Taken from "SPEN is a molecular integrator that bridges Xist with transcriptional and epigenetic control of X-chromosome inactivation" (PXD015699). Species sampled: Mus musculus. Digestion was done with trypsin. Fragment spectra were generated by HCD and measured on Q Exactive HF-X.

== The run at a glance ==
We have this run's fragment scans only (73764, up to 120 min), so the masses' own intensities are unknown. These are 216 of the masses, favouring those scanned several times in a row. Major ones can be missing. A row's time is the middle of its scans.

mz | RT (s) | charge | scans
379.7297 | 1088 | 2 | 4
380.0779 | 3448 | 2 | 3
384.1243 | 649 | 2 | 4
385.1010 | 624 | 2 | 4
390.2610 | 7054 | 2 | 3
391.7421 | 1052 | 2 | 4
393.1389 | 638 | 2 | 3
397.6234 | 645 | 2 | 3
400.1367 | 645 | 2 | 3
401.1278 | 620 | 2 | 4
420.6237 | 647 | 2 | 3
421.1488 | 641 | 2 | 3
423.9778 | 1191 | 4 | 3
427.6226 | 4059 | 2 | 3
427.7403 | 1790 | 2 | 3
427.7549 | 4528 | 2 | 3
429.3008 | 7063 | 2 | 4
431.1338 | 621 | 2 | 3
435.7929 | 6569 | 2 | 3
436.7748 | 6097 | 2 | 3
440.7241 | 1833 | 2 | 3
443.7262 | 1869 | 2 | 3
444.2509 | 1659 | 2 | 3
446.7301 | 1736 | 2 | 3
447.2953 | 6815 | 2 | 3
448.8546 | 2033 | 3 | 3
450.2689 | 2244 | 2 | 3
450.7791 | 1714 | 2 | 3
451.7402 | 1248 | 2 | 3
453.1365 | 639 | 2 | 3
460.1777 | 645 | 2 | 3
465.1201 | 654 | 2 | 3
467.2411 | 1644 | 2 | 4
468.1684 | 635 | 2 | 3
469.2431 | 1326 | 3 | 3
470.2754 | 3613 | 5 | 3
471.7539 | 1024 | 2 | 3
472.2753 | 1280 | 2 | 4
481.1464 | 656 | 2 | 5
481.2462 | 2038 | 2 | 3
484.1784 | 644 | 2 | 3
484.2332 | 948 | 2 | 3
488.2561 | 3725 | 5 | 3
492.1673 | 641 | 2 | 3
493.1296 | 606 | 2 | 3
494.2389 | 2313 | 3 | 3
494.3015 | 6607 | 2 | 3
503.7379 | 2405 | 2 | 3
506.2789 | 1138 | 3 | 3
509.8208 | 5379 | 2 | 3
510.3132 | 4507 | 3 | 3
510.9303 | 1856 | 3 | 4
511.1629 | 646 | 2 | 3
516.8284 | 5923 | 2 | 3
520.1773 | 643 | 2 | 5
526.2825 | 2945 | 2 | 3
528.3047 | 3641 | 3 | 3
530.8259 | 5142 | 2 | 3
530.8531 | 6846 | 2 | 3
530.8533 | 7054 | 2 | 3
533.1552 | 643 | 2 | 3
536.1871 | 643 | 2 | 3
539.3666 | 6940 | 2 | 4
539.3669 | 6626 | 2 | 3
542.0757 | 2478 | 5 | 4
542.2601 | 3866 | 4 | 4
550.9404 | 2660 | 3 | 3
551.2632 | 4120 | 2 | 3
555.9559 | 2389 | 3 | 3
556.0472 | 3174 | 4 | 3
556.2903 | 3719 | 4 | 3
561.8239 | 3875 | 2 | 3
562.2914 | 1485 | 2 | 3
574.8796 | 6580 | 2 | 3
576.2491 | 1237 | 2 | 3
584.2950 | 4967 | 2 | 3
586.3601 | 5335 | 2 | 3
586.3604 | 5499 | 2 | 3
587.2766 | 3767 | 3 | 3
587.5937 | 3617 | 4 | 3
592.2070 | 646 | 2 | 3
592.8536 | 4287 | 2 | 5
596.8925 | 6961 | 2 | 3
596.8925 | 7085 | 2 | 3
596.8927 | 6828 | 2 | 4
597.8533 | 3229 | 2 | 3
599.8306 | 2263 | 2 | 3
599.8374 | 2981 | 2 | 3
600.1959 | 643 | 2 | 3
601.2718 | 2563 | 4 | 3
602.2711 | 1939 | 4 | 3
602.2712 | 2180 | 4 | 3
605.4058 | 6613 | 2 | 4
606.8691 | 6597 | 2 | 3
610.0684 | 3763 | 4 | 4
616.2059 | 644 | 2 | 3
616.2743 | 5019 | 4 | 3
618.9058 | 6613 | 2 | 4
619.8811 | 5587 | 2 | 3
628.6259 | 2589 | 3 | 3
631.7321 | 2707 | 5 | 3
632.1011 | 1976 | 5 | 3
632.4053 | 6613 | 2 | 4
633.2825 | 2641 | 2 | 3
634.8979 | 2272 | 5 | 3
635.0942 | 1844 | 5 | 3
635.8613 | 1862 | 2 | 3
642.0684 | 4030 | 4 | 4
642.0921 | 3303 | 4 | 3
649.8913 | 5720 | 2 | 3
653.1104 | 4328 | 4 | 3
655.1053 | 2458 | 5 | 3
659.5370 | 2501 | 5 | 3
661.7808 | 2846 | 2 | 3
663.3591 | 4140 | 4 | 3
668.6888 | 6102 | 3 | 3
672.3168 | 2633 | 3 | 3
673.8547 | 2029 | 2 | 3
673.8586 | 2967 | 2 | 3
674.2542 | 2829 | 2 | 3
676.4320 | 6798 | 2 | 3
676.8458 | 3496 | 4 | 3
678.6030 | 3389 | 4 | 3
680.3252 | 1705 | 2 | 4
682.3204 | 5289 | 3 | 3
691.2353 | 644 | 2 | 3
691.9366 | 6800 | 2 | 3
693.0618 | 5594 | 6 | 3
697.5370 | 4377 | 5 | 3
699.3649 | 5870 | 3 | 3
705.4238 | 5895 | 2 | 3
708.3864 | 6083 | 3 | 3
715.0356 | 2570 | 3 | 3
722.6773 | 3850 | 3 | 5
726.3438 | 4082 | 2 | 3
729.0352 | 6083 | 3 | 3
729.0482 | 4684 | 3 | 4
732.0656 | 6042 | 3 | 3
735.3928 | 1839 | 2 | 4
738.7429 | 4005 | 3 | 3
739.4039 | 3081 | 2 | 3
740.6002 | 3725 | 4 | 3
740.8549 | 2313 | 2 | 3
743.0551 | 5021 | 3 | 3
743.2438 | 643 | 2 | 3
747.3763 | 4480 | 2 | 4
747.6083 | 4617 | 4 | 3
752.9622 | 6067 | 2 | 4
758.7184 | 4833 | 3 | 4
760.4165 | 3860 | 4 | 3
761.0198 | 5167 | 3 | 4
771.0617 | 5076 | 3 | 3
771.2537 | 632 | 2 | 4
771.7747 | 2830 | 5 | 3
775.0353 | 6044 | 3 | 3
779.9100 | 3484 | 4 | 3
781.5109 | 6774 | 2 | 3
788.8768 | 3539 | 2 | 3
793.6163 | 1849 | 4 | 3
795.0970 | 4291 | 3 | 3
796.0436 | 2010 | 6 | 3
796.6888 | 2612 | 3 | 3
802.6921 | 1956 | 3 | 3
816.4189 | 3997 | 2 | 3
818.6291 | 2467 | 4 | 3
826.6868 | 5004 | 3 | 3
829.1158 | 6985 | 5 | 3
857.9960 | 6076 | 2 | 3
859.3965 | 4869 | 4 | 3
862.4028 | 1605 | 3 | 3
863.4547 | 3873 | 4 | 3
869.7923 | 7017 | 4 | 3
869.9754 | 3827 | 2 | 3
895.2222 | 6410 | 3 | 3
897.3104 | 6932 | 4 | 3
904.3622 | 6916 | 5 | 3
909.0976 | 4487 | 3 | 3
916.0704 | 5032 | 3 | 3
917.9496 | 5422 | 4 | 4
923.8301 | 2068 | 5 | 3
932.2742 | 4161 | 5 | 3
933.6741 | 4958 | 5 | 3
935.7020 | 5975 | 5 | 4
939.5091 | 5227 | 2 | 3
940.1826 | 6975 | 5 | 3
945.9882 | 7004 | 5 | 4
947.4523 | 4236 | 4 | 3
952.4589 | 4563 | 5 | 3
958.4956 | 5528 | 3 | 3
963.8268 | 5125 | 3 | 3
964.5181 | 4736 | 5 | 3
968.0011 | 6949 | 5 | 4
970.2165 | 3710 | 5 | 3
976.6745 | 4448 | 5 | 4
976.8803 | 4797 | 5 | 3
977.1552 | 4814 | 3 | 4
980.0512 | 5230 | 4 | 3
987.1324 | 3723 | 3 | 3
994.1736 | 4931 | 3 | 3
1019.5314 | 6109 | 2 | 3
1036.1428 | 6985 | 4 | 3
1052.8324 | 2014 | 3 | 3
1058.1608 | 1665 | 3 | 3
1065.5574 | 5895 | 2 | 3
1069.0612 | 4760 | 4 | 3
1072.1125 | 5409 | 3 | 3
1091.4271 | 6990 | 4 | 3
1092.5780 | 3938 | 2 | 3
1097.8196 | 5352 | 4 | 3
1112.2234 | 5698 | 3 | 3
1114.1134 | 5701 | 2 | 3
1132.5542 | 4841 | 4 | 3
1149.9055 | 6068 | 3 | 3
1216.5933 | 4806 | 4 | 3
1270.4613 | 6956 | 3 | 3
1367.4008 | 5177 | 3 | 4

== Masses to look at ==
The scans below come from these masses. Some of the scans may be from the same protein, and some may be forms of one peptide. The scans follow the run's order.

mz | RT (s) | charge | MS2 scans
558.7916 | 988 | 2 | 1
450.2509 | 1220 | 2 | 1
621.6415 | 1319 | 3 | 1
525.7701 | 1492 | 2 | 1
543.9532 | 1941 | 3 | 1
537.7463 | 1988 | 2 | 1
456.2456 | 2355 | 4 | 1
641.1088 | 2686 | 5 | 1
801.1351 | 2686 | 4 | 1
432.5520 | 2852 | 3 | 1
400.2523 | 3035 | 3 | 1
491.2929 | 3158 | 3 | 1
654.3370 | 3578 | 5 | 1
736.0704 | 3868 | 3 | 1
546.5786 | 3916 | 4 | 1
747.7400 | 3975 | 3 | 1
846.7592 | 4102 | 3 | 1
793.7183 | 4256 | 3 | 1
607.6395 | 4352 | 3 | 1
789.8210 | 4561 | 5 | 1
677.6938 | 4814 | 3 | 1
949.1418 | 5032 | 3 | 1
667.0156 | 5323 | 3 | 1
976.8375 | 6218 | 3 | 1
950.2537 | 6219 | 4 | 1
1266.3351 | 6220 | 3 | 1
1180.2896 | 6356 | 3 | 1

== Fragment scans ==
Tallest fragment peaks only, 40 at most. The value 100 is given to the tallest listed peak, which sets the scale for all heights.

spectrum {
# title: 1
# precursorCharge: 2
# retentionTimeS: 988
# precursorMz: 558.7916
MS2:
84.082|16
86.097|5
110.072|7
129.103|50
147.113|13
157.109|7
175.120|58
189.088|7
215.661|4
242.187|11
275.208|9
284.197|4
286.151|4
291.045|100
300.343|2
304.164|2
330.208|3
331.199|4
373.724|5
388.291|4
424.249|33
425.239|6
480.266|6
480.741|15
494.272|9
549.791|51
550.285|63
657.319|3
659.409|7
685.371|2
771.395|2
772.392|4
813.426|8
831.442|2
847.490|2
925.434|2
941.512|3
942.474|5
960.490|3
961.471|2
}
Assignment: ERERELER
Confidence in the match: 0.40
Other contenders: RELEERER (0.10); ERELERER (0.05)
Identified fragments under the best match:
86.097 imm(L/I)
157.109 y1-H2O
175.120 y1
286.151 b2
304.164 y2
494.272 y7++
549.791 parent-H2O++
550.285 parent-NH3++
685.371 y5-NH3
813.426 b6
831.442 y6
925.434 b7-NH3
942.474 b7

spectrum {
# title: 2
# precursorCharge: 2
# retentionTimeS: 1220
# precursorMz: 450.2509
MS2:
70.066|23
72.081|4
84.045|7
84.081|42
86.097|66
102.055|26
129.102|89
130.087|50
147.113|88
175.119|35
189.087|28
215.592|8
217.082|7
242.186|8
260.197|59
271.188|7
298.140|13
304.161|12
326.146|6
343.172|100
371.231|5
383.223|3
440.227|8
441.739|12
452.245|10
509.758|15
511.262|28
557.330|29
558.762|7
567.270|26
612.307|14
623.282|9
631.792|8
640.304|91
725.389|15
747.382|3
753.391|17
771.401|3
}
Assignment: RADPAELK
Confidence in the match: 0.99
Other contenders: -
Source protein: Electrogenic aspartate/glutamate antiporter SLC25A13, mitochondrial (Slc25a13, Q9QXX4)
Identified fragments:
70.066 imm(P)
84.045 imm(E-H2O)
84.081 imm(K-NH3)
86.097 imm(L/I)
102.055 imm(E)
129.102 y1-H2O
130.087 y1-NH3
147.113 y1
242.186 y2-H2O
260.197 y2
298.140 PAE internal
326.146 b3-NH3
343.172 b3
371.231 y3-H2O
440.227 b4
441.739 parent-NH3++
511.262 b5
557.330 y5
612.307 a6
623.282 b6-NH3
640.304 b6
725.389 y7-H2O
753.391 b7

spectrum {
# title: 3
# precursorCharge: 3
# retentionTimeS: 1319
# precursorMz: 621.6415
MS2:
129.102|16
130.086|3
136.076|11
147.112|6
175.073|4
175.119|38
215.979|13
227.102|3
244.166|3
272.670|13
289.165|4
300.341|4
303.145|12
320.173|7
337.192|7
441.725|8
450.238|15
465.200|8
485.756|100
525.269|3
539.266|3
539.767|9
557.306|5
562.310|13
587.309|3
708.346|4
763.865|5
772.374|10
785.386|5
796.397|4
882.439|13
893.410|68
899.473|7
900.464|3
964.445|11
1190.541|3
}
Assignment: YRQTTQDAPEEVRNR
Confidence in the match: 0.99
Other contenders: -
Source protein: Spliceosome-associated protein CWC15 homolog (Cwc15, Q9JHS9)
Identified fragments:
136.076 imm(Y)
175.119 y1
227.102 PE internal
272.670 y4++
289.165 y2
303.145 b2-NH3
320.173 b2
337.192 y5++
441.725 y7-NH3++
450.238 y7++
485.756 y8++
708.346 y12++
763.865 y13-NH3++
772.374 y13++
785.386 y6-NH3
882.439 y7-NH3
893.410 b7
899.473 y7
964.445 b8
1190.541 b10

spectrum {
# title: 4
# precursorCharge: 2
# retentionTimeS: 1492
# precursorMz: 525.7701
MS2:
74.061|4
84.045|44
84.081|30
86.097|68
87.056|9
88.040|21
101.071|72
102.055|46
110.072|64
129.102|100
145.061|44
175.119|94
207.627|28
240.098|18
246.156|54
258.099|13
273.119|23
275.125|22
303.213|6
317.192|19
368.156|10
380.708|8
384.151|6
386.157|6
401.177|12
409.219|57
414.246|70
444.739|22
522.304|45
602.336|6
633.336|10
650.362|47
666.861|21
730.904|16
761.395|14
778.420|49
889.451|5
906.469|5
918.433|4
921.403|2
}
Assignment: SGQQQLYAR
Confidence in the match: 0.99
Other contenders: -
Source protein: Zinc finger protein GLI2 (Gli2, Q0VGT2)
Identified fragments:
84.045 imm(Q-NH3)
86.097 imm(L/I)
101.071 imm(Q)
145.061 b2
175.119 y1
246.156 y2
273.119 b3
384.151 b4-NH3
401.177 b4
409.219 y3
522.304 y4
633.336 y5-NH3
650.362 y5
761.395 y6-NH3
778.420 y6
889.451 y7-NH3

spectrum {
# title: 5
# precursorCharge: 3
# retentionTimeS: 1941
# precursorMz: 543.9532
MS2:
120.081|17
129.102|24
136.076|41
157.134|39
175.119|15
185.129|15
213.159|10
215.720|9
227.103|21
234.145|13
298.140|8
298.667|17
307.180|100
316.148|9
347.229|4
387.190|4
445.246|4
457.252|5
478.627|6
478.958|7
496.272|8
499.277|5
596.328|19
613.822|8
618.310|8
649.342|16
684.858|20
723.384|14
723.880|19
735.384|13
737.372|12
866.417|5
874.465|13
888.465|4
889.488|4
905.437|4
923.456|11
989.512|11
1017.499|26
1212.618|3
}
Assignment: (ac)-TTAARPTFEPARGGR
Confidence in the match: 0.90
Other contenders: -
Source protein: Spliceosome-associated protein CWC15 homolog (Cwc15, Q9JHS9)
Identified fragments:
120.081 imm(F)
175.119 y1
227.103 b2-H2O
298.140 b3-H2O
298.667 y6-NH3++
307.180 y6++
316.148 b3
387.190 b4
499.277 y5-NH3
596.328 y6-NH3
613.822 y11-NH3++
649.342 y12-NH3++
684.858 y13-NH3++
723.384 b7-H2O
735.384 y14-NH3++
888.465 b8
1017.499 b9

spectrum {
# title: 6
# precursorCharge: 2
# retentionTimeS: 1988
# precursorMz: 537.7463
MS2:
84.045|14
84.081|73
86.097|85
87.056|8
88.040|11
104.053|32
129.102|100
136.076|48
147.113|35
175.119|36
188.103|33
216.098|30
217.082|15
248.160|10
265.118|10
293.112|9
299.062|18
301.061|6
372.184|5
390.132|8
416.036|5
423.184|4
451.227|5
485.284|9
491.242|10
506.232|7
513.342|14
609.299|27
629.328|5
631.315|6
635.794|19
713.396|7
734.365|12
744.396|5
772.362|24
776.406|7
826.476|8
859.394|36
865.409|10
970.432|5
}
Assignment: NTSYASFER
Confidence in the match: 0.99
Other contenders: -
Source protein: Death-associated protein kinase 3 (Dapk3, O54784)
Identified fragments:
84.045 imm(E-H2O)
87.056 a1
136.076 imm(Y)
175.119 y1
188.103 a2
216.098 b2
423.184 TSYA internal
451.227 y3
609.299 y5
772.362 y6
859.394 y7

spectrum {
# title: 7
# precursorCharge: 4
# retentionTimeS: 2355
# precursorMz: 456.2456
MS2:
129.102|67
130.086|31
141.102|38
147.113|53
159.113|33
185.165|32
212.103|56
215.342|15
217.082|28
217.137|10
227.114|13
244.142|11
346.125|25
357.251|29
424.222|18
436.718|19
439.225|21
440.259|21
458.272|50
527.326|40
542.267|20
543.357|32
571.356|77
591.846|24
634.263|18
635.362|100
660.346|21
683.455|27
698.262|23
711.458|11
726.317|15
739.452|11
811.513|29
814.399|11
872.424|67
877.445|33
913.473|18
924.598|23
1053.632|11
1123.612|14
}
Assignment: SRITLPAPNPDHVGGYK
Confidence in the match: 0.99
Other contenders: -
Source protein: Electrogenic aspartate/glutamate antiporter SLC25A13, mitochondrial (Slc25a13, Q9QXX4)
Identified fragments:
129.102 y1-H2O
130.086 y1-NH3
147.113 y1
227.114 b2-NH3
244.142 b2
424.222 y4
436.718 y8++
440.259 b4-H2O
458.272 b4
542.267 y10++
571.356 b5
660.346 y6
739.452 b7
872.424 y8
Probably co-isolated: VSEELQARVPLK [z=3] - y3 357.251, y6 683.455, y7 811.513, b8 913.473, y8 924.598

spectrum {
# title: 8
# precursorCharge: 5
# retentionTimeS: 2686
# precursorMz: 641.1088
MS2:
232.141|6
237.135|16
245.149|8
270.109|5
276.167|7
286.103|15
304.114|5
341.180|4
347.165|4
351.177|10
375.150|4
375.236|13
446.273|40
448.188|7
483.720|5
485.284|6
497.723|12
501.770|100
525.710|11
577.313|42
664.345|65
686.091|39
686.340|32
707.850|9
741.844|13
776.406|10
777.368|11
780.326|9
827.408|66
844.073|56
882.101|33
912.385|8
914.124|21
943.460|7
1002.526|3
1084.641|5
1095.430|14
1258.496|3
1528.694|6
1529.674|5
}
Assignment: SSEASPLGGLRPHNASSADSYDPISTDASRR
Confidence in the match: 0.90
Other contenders: -
Source protein: Zinc finger protein GLI2 (Gli2, Q0VGT2)
Identified fragments:
245.149 y4++
286.103 b3-H2O
304.114 b3
375.150 b4
501.770 y9++
741.844 y13++
777.368 y14++
844.073 y24+++
914.124 y26+++
1002.526 y9

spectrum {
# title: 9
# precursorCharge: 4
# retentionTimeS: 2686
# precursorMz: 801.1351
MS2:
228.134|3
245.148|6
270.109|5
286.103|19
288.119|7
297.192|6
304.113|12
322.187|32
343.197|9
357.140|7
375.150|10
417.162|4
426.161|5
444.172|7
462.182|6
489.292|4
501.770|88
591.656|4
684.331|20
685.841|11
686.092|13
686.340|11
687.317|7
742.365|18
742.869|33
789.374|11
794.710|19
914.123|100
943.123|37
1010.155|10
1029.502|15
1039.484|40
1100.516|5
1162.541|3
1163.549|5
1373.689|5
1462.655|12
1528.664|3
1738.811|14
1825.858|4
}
Same neutral mass as scan 8, at another charge and at about the same time. Recurring here: that scan's b3, b4, y4++, y9++ and y26+++.
Assignment: SSEASPLGGLRPHNASSADSYDPISTDASRR
Confidence in the match: 0.60
Other contenders: -
Source protein: Zinc finger protein GLI2 (Gli2, Q0VGT2), if the peptide is right
Identified fragments:
228.134 LGG internal
245.148 y4++
270.109 SEA-H2O internal
286.103 b3-H2O
288.119 SEA internal
304.113 b3
357.140 b4-H2O
375.150 b4
444.172 b5-H2O
462.182 b5
489.292 y4
501.770 y9++
684.331 y12++
914.123 y26+++
943.123 y27+++

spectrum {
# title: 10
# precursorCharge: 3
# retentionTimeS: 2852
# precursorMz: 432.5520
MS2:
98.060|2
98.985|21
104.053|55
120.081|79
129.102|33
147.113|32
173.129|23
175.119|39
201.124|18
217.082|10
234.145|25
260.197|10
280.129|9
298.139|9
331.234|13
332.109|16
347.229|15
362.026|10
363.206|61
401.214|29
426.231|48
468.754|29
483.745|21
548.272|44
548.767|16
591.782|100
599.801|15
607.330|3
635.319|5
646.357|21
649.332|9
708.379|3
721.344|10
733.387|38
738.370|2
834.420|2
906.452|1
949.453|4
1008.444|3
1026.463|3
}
Assignment: LSEDLMEFRR
Confidence in the match: 0.99
Other contenders: -
Source protein: E3 ubiquitin-protein ligase TRAF7 (Traf7, Q922B6)
Identified fragments:
104.053 imm(M)
120.081 imm(F)
173.129 a2
175.119 y1
201.124 b2
217.082 SE internal
332.109 SED internal
426.231 y6++
483.745 y7++
548.272 y8++
591.782 y9++
607.330 y4
721.344 y5-NH3
738.370 y5
834.420 y6-NH3
949.453 y7-NH3

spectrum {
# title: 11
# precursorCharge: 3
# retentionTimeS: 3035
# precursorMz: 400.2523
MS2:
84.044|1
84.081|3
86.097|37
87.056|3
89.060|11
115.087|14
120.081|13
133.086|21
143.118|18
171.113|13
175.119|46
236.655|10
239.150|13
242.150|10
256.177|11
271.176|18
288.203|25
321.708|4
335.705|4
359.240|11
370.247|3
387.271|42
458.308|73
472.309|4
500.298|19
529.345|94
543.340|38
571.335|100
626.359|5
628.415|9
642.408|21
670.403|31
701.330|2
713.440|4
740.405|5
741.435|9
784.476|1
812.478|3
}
Assignment: VRPFAVAAVLR
Confidence in the match: 0.99
Other contenders: -
Source protein: Phenylalanine--tRNA ligase beta subunit (Farsb, Q9WUA2)
Identified fragments:
86.097 imm(L/I)
120.081 b2-NH3++
143.118 AV-CO internal
171.113 AV internal
175.119 y1
239.150 b2-NH3
242.150 AVA internal
256.177 b2
271.176 y2-NH3
288.203 y2
335.705 b6++
370.247 y3-NH3
387.271 y3
458.308 y4
500.298 b4
529.345 y5
543.340 a5
571.335 b5
628.415 y6
642.408 a6
670.403 b6
741.435 b7
812.478 b8

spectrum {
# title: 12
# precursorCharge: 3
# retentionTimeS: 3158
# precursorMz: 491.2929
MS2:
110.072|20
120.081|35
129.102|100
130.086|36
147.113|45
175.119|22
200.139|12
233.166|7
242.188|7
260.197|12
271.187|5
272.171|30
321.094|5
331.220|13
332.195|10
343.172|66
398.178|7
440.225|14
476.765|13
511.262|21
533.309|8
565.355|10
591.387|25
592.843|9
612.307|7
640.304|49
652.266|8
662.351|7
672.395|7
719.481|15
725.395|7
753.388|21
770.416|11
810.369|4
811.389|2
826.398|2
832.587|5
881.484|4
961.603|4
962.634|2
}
Relative to scan 2, the neutral mass is about 572.37 Da heavier. Recurring here: scan 2's b3, b4, b5, b6, b7, y1 and y2.
Assignment: RADPAELKAIFLK
Confidence in the match: 0.99
Other contenders: -
Source protein: Electrogenic aspartate/glutamate antiporter SLC25A13, mitochondrial (Slc25a13, Q9QXX4)
Identified fragments:
120.081 imm(F)
129.102 y1-H2O
130.086 y1-NH3
147.113 y1
200.139 KA internal
242.188 y2-H2O
260.197 y2
332.195 AIF internal
343.172 b3
440.225 b4
476.765 b9++
511.262 b5
533.309 b10++
565.355 y10++
591.387 y5
612.307 a6
640.304 b6
719.481 y6
725.395 a7
753.388 b7
881.484 b8
961.603 y8

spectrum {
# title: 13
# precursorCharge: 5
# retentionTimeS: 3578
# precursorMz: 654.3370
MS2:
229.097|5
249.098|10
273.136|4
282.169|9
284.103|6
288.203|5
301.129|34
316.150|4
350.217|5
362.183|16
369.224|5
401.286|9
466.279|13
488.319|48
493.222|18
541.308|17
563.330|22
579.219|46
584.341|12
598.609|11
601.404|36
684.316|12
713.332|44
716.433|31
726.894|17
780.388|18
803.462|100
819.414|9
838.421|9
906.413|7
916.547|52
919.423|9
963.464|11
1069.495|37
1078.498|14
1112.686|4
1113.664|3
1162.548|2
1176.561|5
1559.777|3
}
Assignment: YHYDPHSVHSVHGPPTLSGSPVISDISLIR
Confidence in the match: 0.90
Other contenders: -
Source protein: Zinc finger protein GLI2 (Gli2, Q0VGT2)
Identified fragments:
273.136 a2
288.203 y2
301.129 b2
316.150 ISD internal
401.286 y3
488.319 y4
579.219 b4
601.404 y5
716.433 y6
803.462 y7
906.413 b16++
916.547 y8
1069.495 b20-H2O++
1078.498 b20++
1176.561 b22++

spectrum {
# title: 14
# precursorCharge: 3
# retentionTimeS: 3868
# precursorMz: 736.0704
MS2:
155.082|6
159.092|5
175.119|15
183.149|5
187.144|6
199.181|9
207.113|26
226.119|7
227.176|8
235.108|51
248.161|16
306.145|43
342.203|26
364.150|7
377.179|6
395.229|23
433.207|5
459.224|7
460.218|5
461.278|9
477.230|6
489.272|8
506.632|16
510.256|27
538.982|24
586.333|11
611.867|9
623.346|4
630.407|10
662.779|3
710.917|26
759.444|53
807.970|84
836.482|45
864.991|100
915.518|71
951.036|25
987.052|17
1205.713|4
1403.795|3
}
Assignment: YAAATGGPPPTPLPGLDRVSLR
Confidence in the match: 0.99
Other contenders: -
Source protein: Zinc finger protein GLI2 (Gli2, Q0VGT2)
Identified fragments:
155.082 GP internal
175.119 y1
207.113 a2
235.108 b2
306.145 b3
377.179 b4
460.218 b5-H2O
611.867 y11++
630.407 y5
710.917 y13++
759.444 y14++
807.970 y15++
836.482 y16++
864.991 y17++
915.518 y18++
951.036 y19++
1403.795 y13-NH3

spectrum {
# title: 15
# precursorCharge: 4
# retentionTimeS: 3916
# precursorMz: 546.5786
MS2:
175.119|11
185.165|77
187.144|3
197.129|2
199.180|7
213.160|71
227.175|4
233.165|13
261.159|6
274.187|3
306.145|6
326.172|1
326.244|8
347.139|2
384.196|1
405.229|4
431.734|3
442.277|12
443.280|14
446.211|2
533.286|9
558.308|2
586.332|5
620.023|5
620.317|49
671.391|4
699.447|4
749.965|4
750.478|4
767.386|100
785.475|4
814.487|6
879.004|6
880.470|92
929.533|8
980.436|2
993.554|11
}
Assignment: LVITEETAKVRPFAVAAVLR
Confidence in the match: 0.90
Other contenders: -
Source protein: Phenylalanine--tRNA ligase beta subunit (Farsb, Q9WUA2)
Identified fragments:
175.119 y1
185.165 a2
213.160 b2
326.244 b3
620.023 y17+++
699.447 y7
749.965 y14++
814.487 y15++
879.004 y16++
929.533 y17++
Probably co-isolated: VLIFSQMVR [z=2] - y2 274.187, y3 405.229, y4 533.286, y5 620.317, y6 767.386, y7 880.470, y8 993.554

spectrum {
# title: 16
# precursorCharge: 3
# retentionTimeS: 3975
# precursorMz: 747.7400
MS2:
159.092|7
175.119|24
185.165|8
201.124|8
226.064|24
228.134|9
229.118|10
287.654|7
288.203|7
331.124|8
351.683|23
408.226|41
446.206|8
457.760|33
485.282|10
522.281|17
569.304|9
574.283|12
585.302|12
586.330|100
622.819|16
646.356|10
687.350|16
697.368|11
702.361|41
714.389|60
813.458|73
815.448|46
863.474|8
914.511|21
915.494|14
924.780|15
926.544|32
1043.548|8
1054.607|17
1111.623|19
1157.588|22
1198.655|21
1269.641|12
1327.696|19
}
Assignment: RALSISPLSDASLDLQ(-nh3)RM(ox)IR
Confidence in the match: 0.25
Other contenders: -
Source protein: Zinc finger protein GLI2 (Gli2, Q0VGT2), if the peptide is right
Identified fragments:
175.119 y1
287.654 y4-NH3++
288.203 y2
351.683 y5++
408.226 y6++
522.281 y8++
702.361 y5
815.448 y6
1043.548 y8
1111.623 b11
1198.655 b12

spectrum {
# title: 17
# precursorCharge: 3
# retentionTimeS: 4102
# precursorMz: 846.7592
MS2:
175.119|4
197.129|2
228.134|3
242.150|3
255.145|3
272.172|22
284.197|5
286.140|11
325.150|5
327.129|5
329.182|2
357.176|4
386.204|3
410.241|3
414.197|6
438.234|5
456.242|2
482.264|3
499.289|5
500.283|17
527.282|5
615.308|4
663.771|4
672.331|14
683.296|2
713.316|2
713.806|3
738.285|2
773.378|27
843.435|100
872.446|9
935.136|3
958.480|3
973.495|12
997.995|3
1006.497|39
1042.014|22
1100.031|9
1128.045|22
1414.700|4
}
Assignment: GLLGDAPNDPRGGTLMTVTGDVEPR
Confidence in the match: 0.99
Other contenders: -
Source protein: Cleavage stimulation factor subunit 2 (Cstf2, Q8BIQ5)
Identified fragments:
175.119 y1
255.145 y2-NH3
272.172 y2
284.197 b3
286.140 LGD internal
327.129 PND internal
329.182 GGTL internal
357.176 LGDA internal
438.234 b5-H2O
456.242 b5
499.289 a6
500.283 y4
527.282 b6
615.308 y5
672.331 y6
773.378 y7
843.435 y16++
872.446 y8
973.495 y9
1006.497 y19++
1042.014 y20++
1128.045 y22++
1414.700 y14-H2O

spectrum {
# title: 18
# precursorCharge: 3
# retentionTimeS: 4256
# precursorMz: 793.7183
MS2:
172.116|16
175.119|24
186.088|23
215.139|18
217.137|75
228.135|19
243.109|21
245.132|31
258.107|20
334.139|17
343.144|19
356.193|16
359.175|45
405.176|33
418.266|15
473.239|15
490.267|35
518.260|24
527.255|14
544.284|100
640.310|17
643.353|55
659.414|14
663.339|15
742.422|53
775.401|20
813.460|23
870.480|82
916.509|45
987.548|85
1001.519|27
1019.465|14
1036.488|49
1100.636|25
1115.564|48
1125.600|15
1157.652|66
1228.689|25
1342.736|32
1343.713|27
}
Assignment: GPMPSGIQGPNPMNMGAVVPQGSR
Confidence in the match: 0.90
Other contenders: -
Source protein: Cleavage stimulation factor subunit 2 (Cstf2, Q8BIQ5)
Identified fragments:
175.119 y1
228.135 GAV internal
343.144 NPM internal
356.193 GIQG internal
359.175 MGAV internal
527.255 y5-NH3
544.284 y5
640.310 b7
643.353 y6
742.422 y7
813.460 y8
870.480 y9
1001.519 y10
1019.465 b11-NH3
1036.488 b11
1115.564 y11

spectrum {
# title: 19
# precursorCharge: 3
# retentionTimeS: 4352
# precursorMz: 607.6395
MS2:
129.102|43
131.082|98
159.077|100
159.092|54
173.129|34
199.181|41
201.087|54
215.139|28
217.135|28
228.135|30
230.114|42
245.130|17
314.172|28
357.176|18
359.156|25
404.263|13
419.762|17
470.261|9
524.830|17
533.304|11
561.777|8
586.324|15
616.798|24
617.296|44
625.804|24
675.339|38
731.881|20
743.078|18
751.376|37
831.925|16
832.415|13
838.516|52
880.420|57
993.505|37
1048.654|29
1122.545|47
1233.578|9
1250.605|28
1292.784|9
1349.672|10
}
Assignment: SAAEIVQEIESMEKTR
Confidence in the match: 0.99
Other contenders: -
Source protein: E3 ubiquitin-protein ligase RAD18 (Rad18, Q9QXK2)
Identified fragments:
131.082 a2
159.077 b2
201.087 AE internal
228.135 VQ internal
230.114 b3
314.172 AEI internal
357.176 VQE internal
359.156 b4
404.263 y3
470.261 EIVQ internal
533.304 y4
561.777 y9++
616.798 y10-H2O++
617.296 y10-NH3++
625.804 y10++
675.339 y11++
731.881 y12++
751.376 y6
831.925 y14++
880.420 y7
993.505 y8
1122.545 y9
1233.578 y10-NH3
1250.605 y10
1349.672 y11

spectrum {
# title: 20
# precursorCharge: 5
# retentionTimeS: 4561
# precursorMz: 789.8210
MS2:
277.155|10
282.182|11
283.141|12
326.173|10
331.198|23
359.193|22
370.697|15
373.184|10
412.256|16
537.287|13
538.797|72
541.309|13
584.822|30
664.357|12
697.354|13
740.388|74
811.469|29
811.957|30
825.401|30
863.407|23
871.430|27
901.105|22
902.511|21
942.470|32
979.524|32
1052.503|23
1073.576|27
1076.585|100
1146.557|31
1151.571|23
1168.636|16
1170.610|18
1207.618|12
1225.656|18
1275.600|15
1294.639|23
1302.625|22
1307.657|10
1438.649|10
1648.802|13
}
Assignment: HYLHIIESKPLYPVIYDSNGVVLSMPPIINGNHSK
Confidence in the match: 0.60
Other contenders: -
Source protein: Phenylalanine--tRNA ligase beta subunit (Farsb, Q9WUA2), if the peptide is right
Identified fragments:
538.797 y10++
664.357 b5
902.511 b15++
979.524 y9
1076.585 y10
1170.610 b20++
1207.618 y11
1294.639 y12
1307.657 y24++

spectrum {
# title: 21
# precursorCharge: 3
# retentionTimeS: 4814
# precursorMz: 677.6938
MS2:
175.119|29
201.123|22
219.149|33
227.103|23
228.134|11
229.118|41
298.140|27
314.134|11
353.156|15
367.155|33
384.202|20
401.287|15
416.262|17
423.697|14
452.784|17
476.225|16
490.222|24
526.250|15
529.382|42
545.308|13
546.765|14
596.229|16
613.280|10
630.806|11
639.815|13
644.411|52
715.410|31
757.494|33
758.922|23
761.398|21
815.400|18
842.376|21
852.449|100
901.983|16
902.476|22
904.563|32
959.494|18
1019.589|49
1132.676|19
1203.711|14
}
Assignment: IDVPANRYDLLCLEGLAR
Confidence in the match: 0.90
Other contenders: -
Source protein: Phenylalanine--tRNA ligase beta subunit (Farsb, Q9WUA2)
Identified fragments:
175.119 y1
201.123 a2
229.118 b2
416.262 y4
545.308 y5
761.398 y7
852.449 y15++
901.983 y16++
959.494 y17++
Probably co-isolated: FVHSENQHLVSPEALDFLDKLLR [z=4] - b3 384.202, y3 401.287, y4 529.382, y5 644.411, y6 757.494, b7 842.376, y7 904.563, y8 1019.589, y9 1132.676, y10 1203.711

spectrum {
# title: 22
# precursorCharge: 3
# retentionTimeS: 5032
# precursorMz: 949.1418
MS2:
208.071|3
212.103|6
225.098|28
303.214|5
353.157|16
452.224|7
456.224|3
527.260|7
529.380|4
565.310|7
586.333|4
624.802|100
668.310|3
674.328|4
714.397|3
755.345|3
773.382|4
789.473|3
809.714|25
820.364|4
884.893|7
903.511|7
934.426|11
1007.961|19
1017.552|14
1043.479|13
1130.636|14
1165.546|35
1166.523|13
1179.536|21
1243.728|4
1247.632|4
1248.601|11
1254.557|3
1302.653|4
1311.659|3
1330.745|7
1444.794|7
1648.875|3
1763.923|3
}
Assignment: SHQVSFSYFNGFNSLLNNMELIRK
Confidence in the match: 0.99
Other contenders: -
Source protein: Electrogenic aspartate/glutamate antiporter SLC25A13, mitochondrial (Slc25a13, Q9QXX4)
Identified fragments:
225.098 b2
303.214 y2
353.157 b3
452.224 b4
529.380 y4
668.310 b6-H2O
714.397 y12-NH3++
755.345 b7-H2O
789.473 y6
903.511 y7
1017.552 y8
1130.636 y9
1179.536 b10-H2O
1243.728 y10
1254.557 b11
1302.653 y22-NH3++
1330.745 y11
1444.794 y12
1648.875 y14

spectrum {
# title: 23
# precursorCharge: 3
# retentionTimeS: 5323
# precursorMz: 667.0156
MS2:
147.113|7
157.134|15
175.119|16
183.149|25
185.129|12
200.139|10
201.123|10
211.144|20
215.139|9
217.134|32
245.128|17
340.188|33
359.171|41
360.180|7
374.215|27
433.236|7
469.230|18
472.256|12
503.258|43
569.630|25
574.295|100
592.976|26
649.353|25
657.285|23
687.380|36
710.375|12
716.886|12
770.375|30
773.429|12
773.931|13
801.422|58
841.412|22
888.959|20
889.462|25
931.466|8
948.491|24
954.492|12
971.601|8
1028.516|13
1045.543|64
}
Assignment: IAPLEEGMLPFNLAEAQR
Confidence in the match: 0.99
Other contenders: -
Source protein: Electrogenic aspartate/glutamate antiporter SLC25A13, mitochondrial (Slc25a13, Q9QXX4)
Identified fragments:
157.134 a2
175.119 y1
183.149 PL-CO internal
185.129 b2
211.144 PL internal
217.134 PF-CO internal
245.128 PF internal
340.188 PLE internal
359.171 PFN internal
374.215 y3
469.230 PLEE internal
472.256 LPFN internal
503.258 y4
574.295 y5
687.380 y6
710.375 b7
801.422 y7
841.412 b8
931.466 y8-NH3
948.491 y8
954.492 b9
1028.516 y9-NH3
1045.543 y9

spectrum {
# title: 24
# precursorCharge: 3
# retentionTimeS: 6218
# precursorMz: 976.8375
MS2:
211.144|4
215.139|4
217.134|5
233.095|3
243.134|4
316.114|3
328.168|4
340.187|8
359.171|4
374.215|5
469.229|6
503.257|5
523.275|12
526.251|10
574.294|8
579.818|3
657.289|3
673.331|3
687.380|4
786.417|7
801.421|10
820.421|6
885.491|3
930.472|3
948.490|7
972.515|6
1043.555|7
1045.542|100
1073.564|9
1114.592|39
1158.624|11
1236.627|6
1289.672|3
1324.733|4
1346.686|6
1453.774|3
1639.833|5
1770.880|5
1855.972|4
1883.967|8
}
Relative to scan 23, this peptide measures about 929.47 Da heavier. The peaks in common include that scan's y3, y4, y5, y6, y7, y8 and y9. Shifted by that mass: scan 23's b2 to 1114.592 (b10 here), b7 to 1639.833 (b15 here), b8 to 1770.880 (b16 here), b9 to 1883.967 (b17 here).
Assignment: MTLADIERIAPLEEGMLPFNLAEAQR
Confidence in the match: 0.99
Other contenders: -
Source protein: Electrogenic aspartate/glutamate antiporter SLC25A13, mitochondrial (Slc25a13, Q9QXX4)
Identified fragments:
211.144 PL internal
215.139 TL internal
233.095 b2
243.134 IE internal
316.114 EEG internal
328.168 b3-H2O
340.187 PLE internal
359.171 PFN internal
374.215 y3
469.229 PLEE internal
503.257 y4
523.275 y9++
526.251 PLEEG internal
574.294 y5
579.818 y10++
657.289 PLEEGM internal
687.380 y6
801.421 y7
820.421 b15++
930.472 b8
948.490 y8
1043.555 b9
1045.542 y9
1114.592 b10
1158.624 y10
1289.672 y11
1324.733 b12
1346.686 y12
1453.774 b13
1639.833 b15
1770.880 b16
1855.972 a17
1883.967 b17

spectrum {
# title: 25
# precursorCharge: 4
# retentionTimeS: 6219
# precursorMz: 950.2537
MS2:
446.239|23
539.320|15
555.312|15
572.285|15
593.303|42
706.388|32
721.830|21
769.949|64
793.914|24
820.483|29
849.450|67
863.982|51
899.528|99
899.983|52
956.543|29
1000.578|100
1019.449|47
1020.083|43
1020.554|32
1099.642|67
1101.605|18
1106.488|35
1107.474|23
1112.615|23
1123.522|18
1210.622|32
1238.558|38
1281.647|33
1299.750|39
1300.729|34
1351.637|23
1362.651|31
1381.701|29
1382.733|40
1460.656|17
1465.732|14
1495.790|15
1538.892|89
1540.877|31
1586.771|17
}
Assignment: ASFANEDGQVSPGSLLLAGAIAGMPAASLVTPADVIKTR at M+2
Confidence in the match: 0.90
Other contenders: -
Source protein: Electrogenic aspartate/glutamate antiporter SLC25A13, mitochondrial (Slc25a13, Q9QXX4)
Identified fragments:
539.320 PAASLV internal
769.949 y15++
863.982 y17++
899.528 y8
1000.578 y9
1019.449 b10
1020.083 y21++
1099.642 y10
1106.488 b11
1299.750 y12
1460.656 b15
1538.892 y15

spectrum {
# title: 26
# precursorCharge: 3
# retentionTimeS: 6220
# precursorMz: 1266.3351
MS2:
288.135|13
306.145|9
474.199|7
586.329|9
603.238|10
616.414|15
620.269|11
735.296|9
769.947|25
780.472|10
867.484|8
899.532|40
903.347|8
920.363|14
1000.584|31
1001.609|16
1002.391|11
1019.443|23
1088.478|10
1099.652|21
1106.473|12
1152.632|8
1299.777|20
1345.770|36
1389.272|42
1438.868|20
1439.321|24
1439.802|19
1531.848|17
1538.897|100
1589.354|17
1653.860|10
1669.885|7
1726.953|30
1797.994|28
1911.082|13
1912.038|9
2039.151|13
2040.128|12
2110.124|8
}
Assignment: ASFANEDGQVSPGSLLLAGAIAGMPAASLVTPADVIKTR at M+1
Confidence in the match: 0.90
Other contenders: -
Source protein: Electrogenic aspartate/glutamate antiporter SLC25A13, mitochondrial (Slc25a13, Q9QXX4)
Identified fragments:
288.135 b3-H2O
306.145 b3
474.199 b5-NH3
603.238 b6-NH3
616.414 y5
620.269 b6
735.296 b7
769.947 y15++
899.532 y8
903.347 b9-NH3
920.363 b9
1000.584 y9
1019.443 b10
1088.478 b11-H2O
1099.652 y10
1106.473 b11
1299.777 y12
1345.770 y28++
1389.272 y29++
1538.897 y15
1726.953 y17
1797.994 y18
1911.082 y19
2039.151 y21

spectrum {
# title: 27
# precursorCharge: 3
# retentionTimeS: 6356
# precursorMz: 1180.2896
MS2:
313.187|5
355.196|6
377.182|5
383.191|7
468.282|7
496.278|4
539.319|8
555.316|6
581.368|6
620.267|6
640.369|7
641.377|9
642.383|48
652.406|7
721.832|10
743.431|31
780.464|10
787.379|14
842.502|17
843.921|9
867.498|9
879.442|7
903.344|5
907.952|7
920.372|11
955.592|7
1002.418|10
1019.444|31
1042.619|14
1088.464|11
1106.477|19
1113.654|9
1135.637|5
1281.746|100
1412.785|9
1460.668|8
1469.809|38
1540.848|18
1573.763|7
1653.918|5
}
Assignment: ASFANEDGQVSPGSLLLAGAIAGMPAASLVTPADVIK
Confidence in the match: 0.99
Other contenders: -
Source protein: Electrogenic aspartate/glutamate antiporter SLC25A13, mitochondrial (Slc25a13, Q9QXX4)
Identified fragments:
313.187 LAGA internal
355.196 PGSL internal
377.182 b4
383.191 PADV internal
468.282 PGSLL internal
496.278 PADVI internal
539.319 PAASLV internal
581.368 PGSLLL internal
620.267 b6
641.377 y13++
642.383 y6
743.431 y7
842.502 y8
903.344 b9-NH3
920.372 b9
955.592 y9
1002.418 b10-NH3
1019.444 b10
1042.619 y10
1088.464 b11-H2O
1106.477 b11
1113.654 y11
1281.746 y13
1412.785 y14
1460.668 b15
1469.809 y15
1540.848 y16
1573.763 b16
1653.918 y17

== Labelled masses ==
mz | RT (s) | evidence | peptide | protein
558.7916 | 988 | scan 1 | ERERELER (only a guess) | -
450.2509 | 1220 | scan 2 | RADPAELK | Slc25a13
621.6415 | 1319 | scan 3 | YRQTTQDAPEEVRNR | Cwc15
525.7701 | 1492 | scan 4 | SGQQQLYAR | Gli2
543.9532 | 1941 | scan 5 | (ac)-TTAARPTFEPARGGR | Cwc15
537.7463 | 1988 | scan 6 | NTSYASFER | Dapk3
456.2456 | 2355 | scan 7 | SRITLPAPNPDHVGGYK | Slc25a13
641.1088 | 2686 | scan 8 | SSEASPLGGLRPHNASSADSYDPISTDASRR | Gli2
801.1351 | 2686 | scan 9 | SSEASPLGGLRPHNASSADSYDPISTDASRR (uncertain) | Gli2, if the peptide is right
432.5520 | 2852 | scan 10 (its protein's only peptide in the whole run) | LSEDLMEFRR | Traf7 (rests on one peptide)
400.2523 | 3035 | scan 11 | VRPFAVAAVLR | Farsb
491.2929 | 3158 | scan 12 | RADPAELKAIFLK | Slc25a13
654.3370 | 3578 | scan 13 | YHYDPHSVHSVHGPPTLSGSPVISDISLIR | Gli2
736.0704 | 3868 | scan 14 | YAAATGGPPPTPLPGLDRVSLR | Gli2
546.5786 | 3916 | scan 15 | LVITEETAKVRPFAVAAVLR | Farsb
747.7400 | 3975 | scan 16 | RALSISPLSDASLDLQ(-nh3)RM(ox)IR (only a guess) | Gli2, if the peptide is right
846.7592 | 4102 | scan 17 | GLLGDAPNDPRGGTLMTVTGDVEPR | Cstf2
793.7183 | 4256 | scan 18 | GPMPSGIQGPNPMNMGAVVPQGSR | Cstf2
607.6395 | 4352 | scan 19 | SAAEIVQEIESMEKTR | Rad18
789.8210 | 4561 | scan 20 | HYLHIIESKPLYPVIYDSNGVVLSMPPIINGNHSK (uncertain) | Farsb, if the peptide is right
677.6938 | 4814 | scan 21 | IDVPANRYDLLCLEGLAR | Farsb
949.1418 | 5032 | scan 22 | SHQVSFSYFNGFNSLLNNMELIRK | Slc25a13
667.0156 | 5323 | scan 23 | IAPLEEGMLPFNLAEAQR | Slc25a13
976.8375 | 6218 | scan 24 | MTLADIERIAPLEEGMLPFNLAEAQR | Slc25a13
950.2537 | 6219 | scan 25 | ASFANEDGQVSPGSLLLAGAIAGMPAASLVTPADVIKTR at M+2 | Slc25a13
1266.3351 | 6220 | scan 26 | ASFANEDGQVSPGSLLLAGAIAGMPAASLVTPADVIKTR at M+1 | Slc25a13
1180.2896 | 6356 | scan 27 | ASFANEDGQVSPGSLLLAGAIAGMPAASLVTPADVIK | Slc25a13

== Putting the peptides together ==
- Scans 2, 7, 12, 22, 23, 24, 25, 26 and 27: 8 peptides of Electrogenic aspartate/glutamate antiporter SLC25A13, mitochondrial (Slc25a13, Q9QXX4). These scans cover residues 11-23, 212-235, 285-310, 510-548 and 626-642 of its 676 residues.
- Scans 3 and 5: 2 peptides of Spliceosome-associated protein CWC15 homolog (Cwc15, Q9JHS9). These scans cover residues 2-16 and 43-57 of its 229 residues.
- Scans 4, 8, 13 and 14: 4 peptides of Zinc finger protein GLI2 (Gli2, Q0VGT2). These scans cover residues 69-98, 816-846, 875-896 and 1355-1363 of its 1544 residues. Scans 9 and 16 may belong here too.
- Scans 11, 15 and 21: 3 peptides of Phenylalanine--tRNA ligase beta subunit (Farsb, Q9WUA2). These scans cover residues 65-82 and 108-127 of its 589 residues. Scan 20 may belong here too.
- Scans 17 and 18: 2 peptides of Cleavage stimulation factor subunit 2 (Cstf2, Q8BIQ5). These scans cover residues 320-344 and 479-502 of its 580 residues.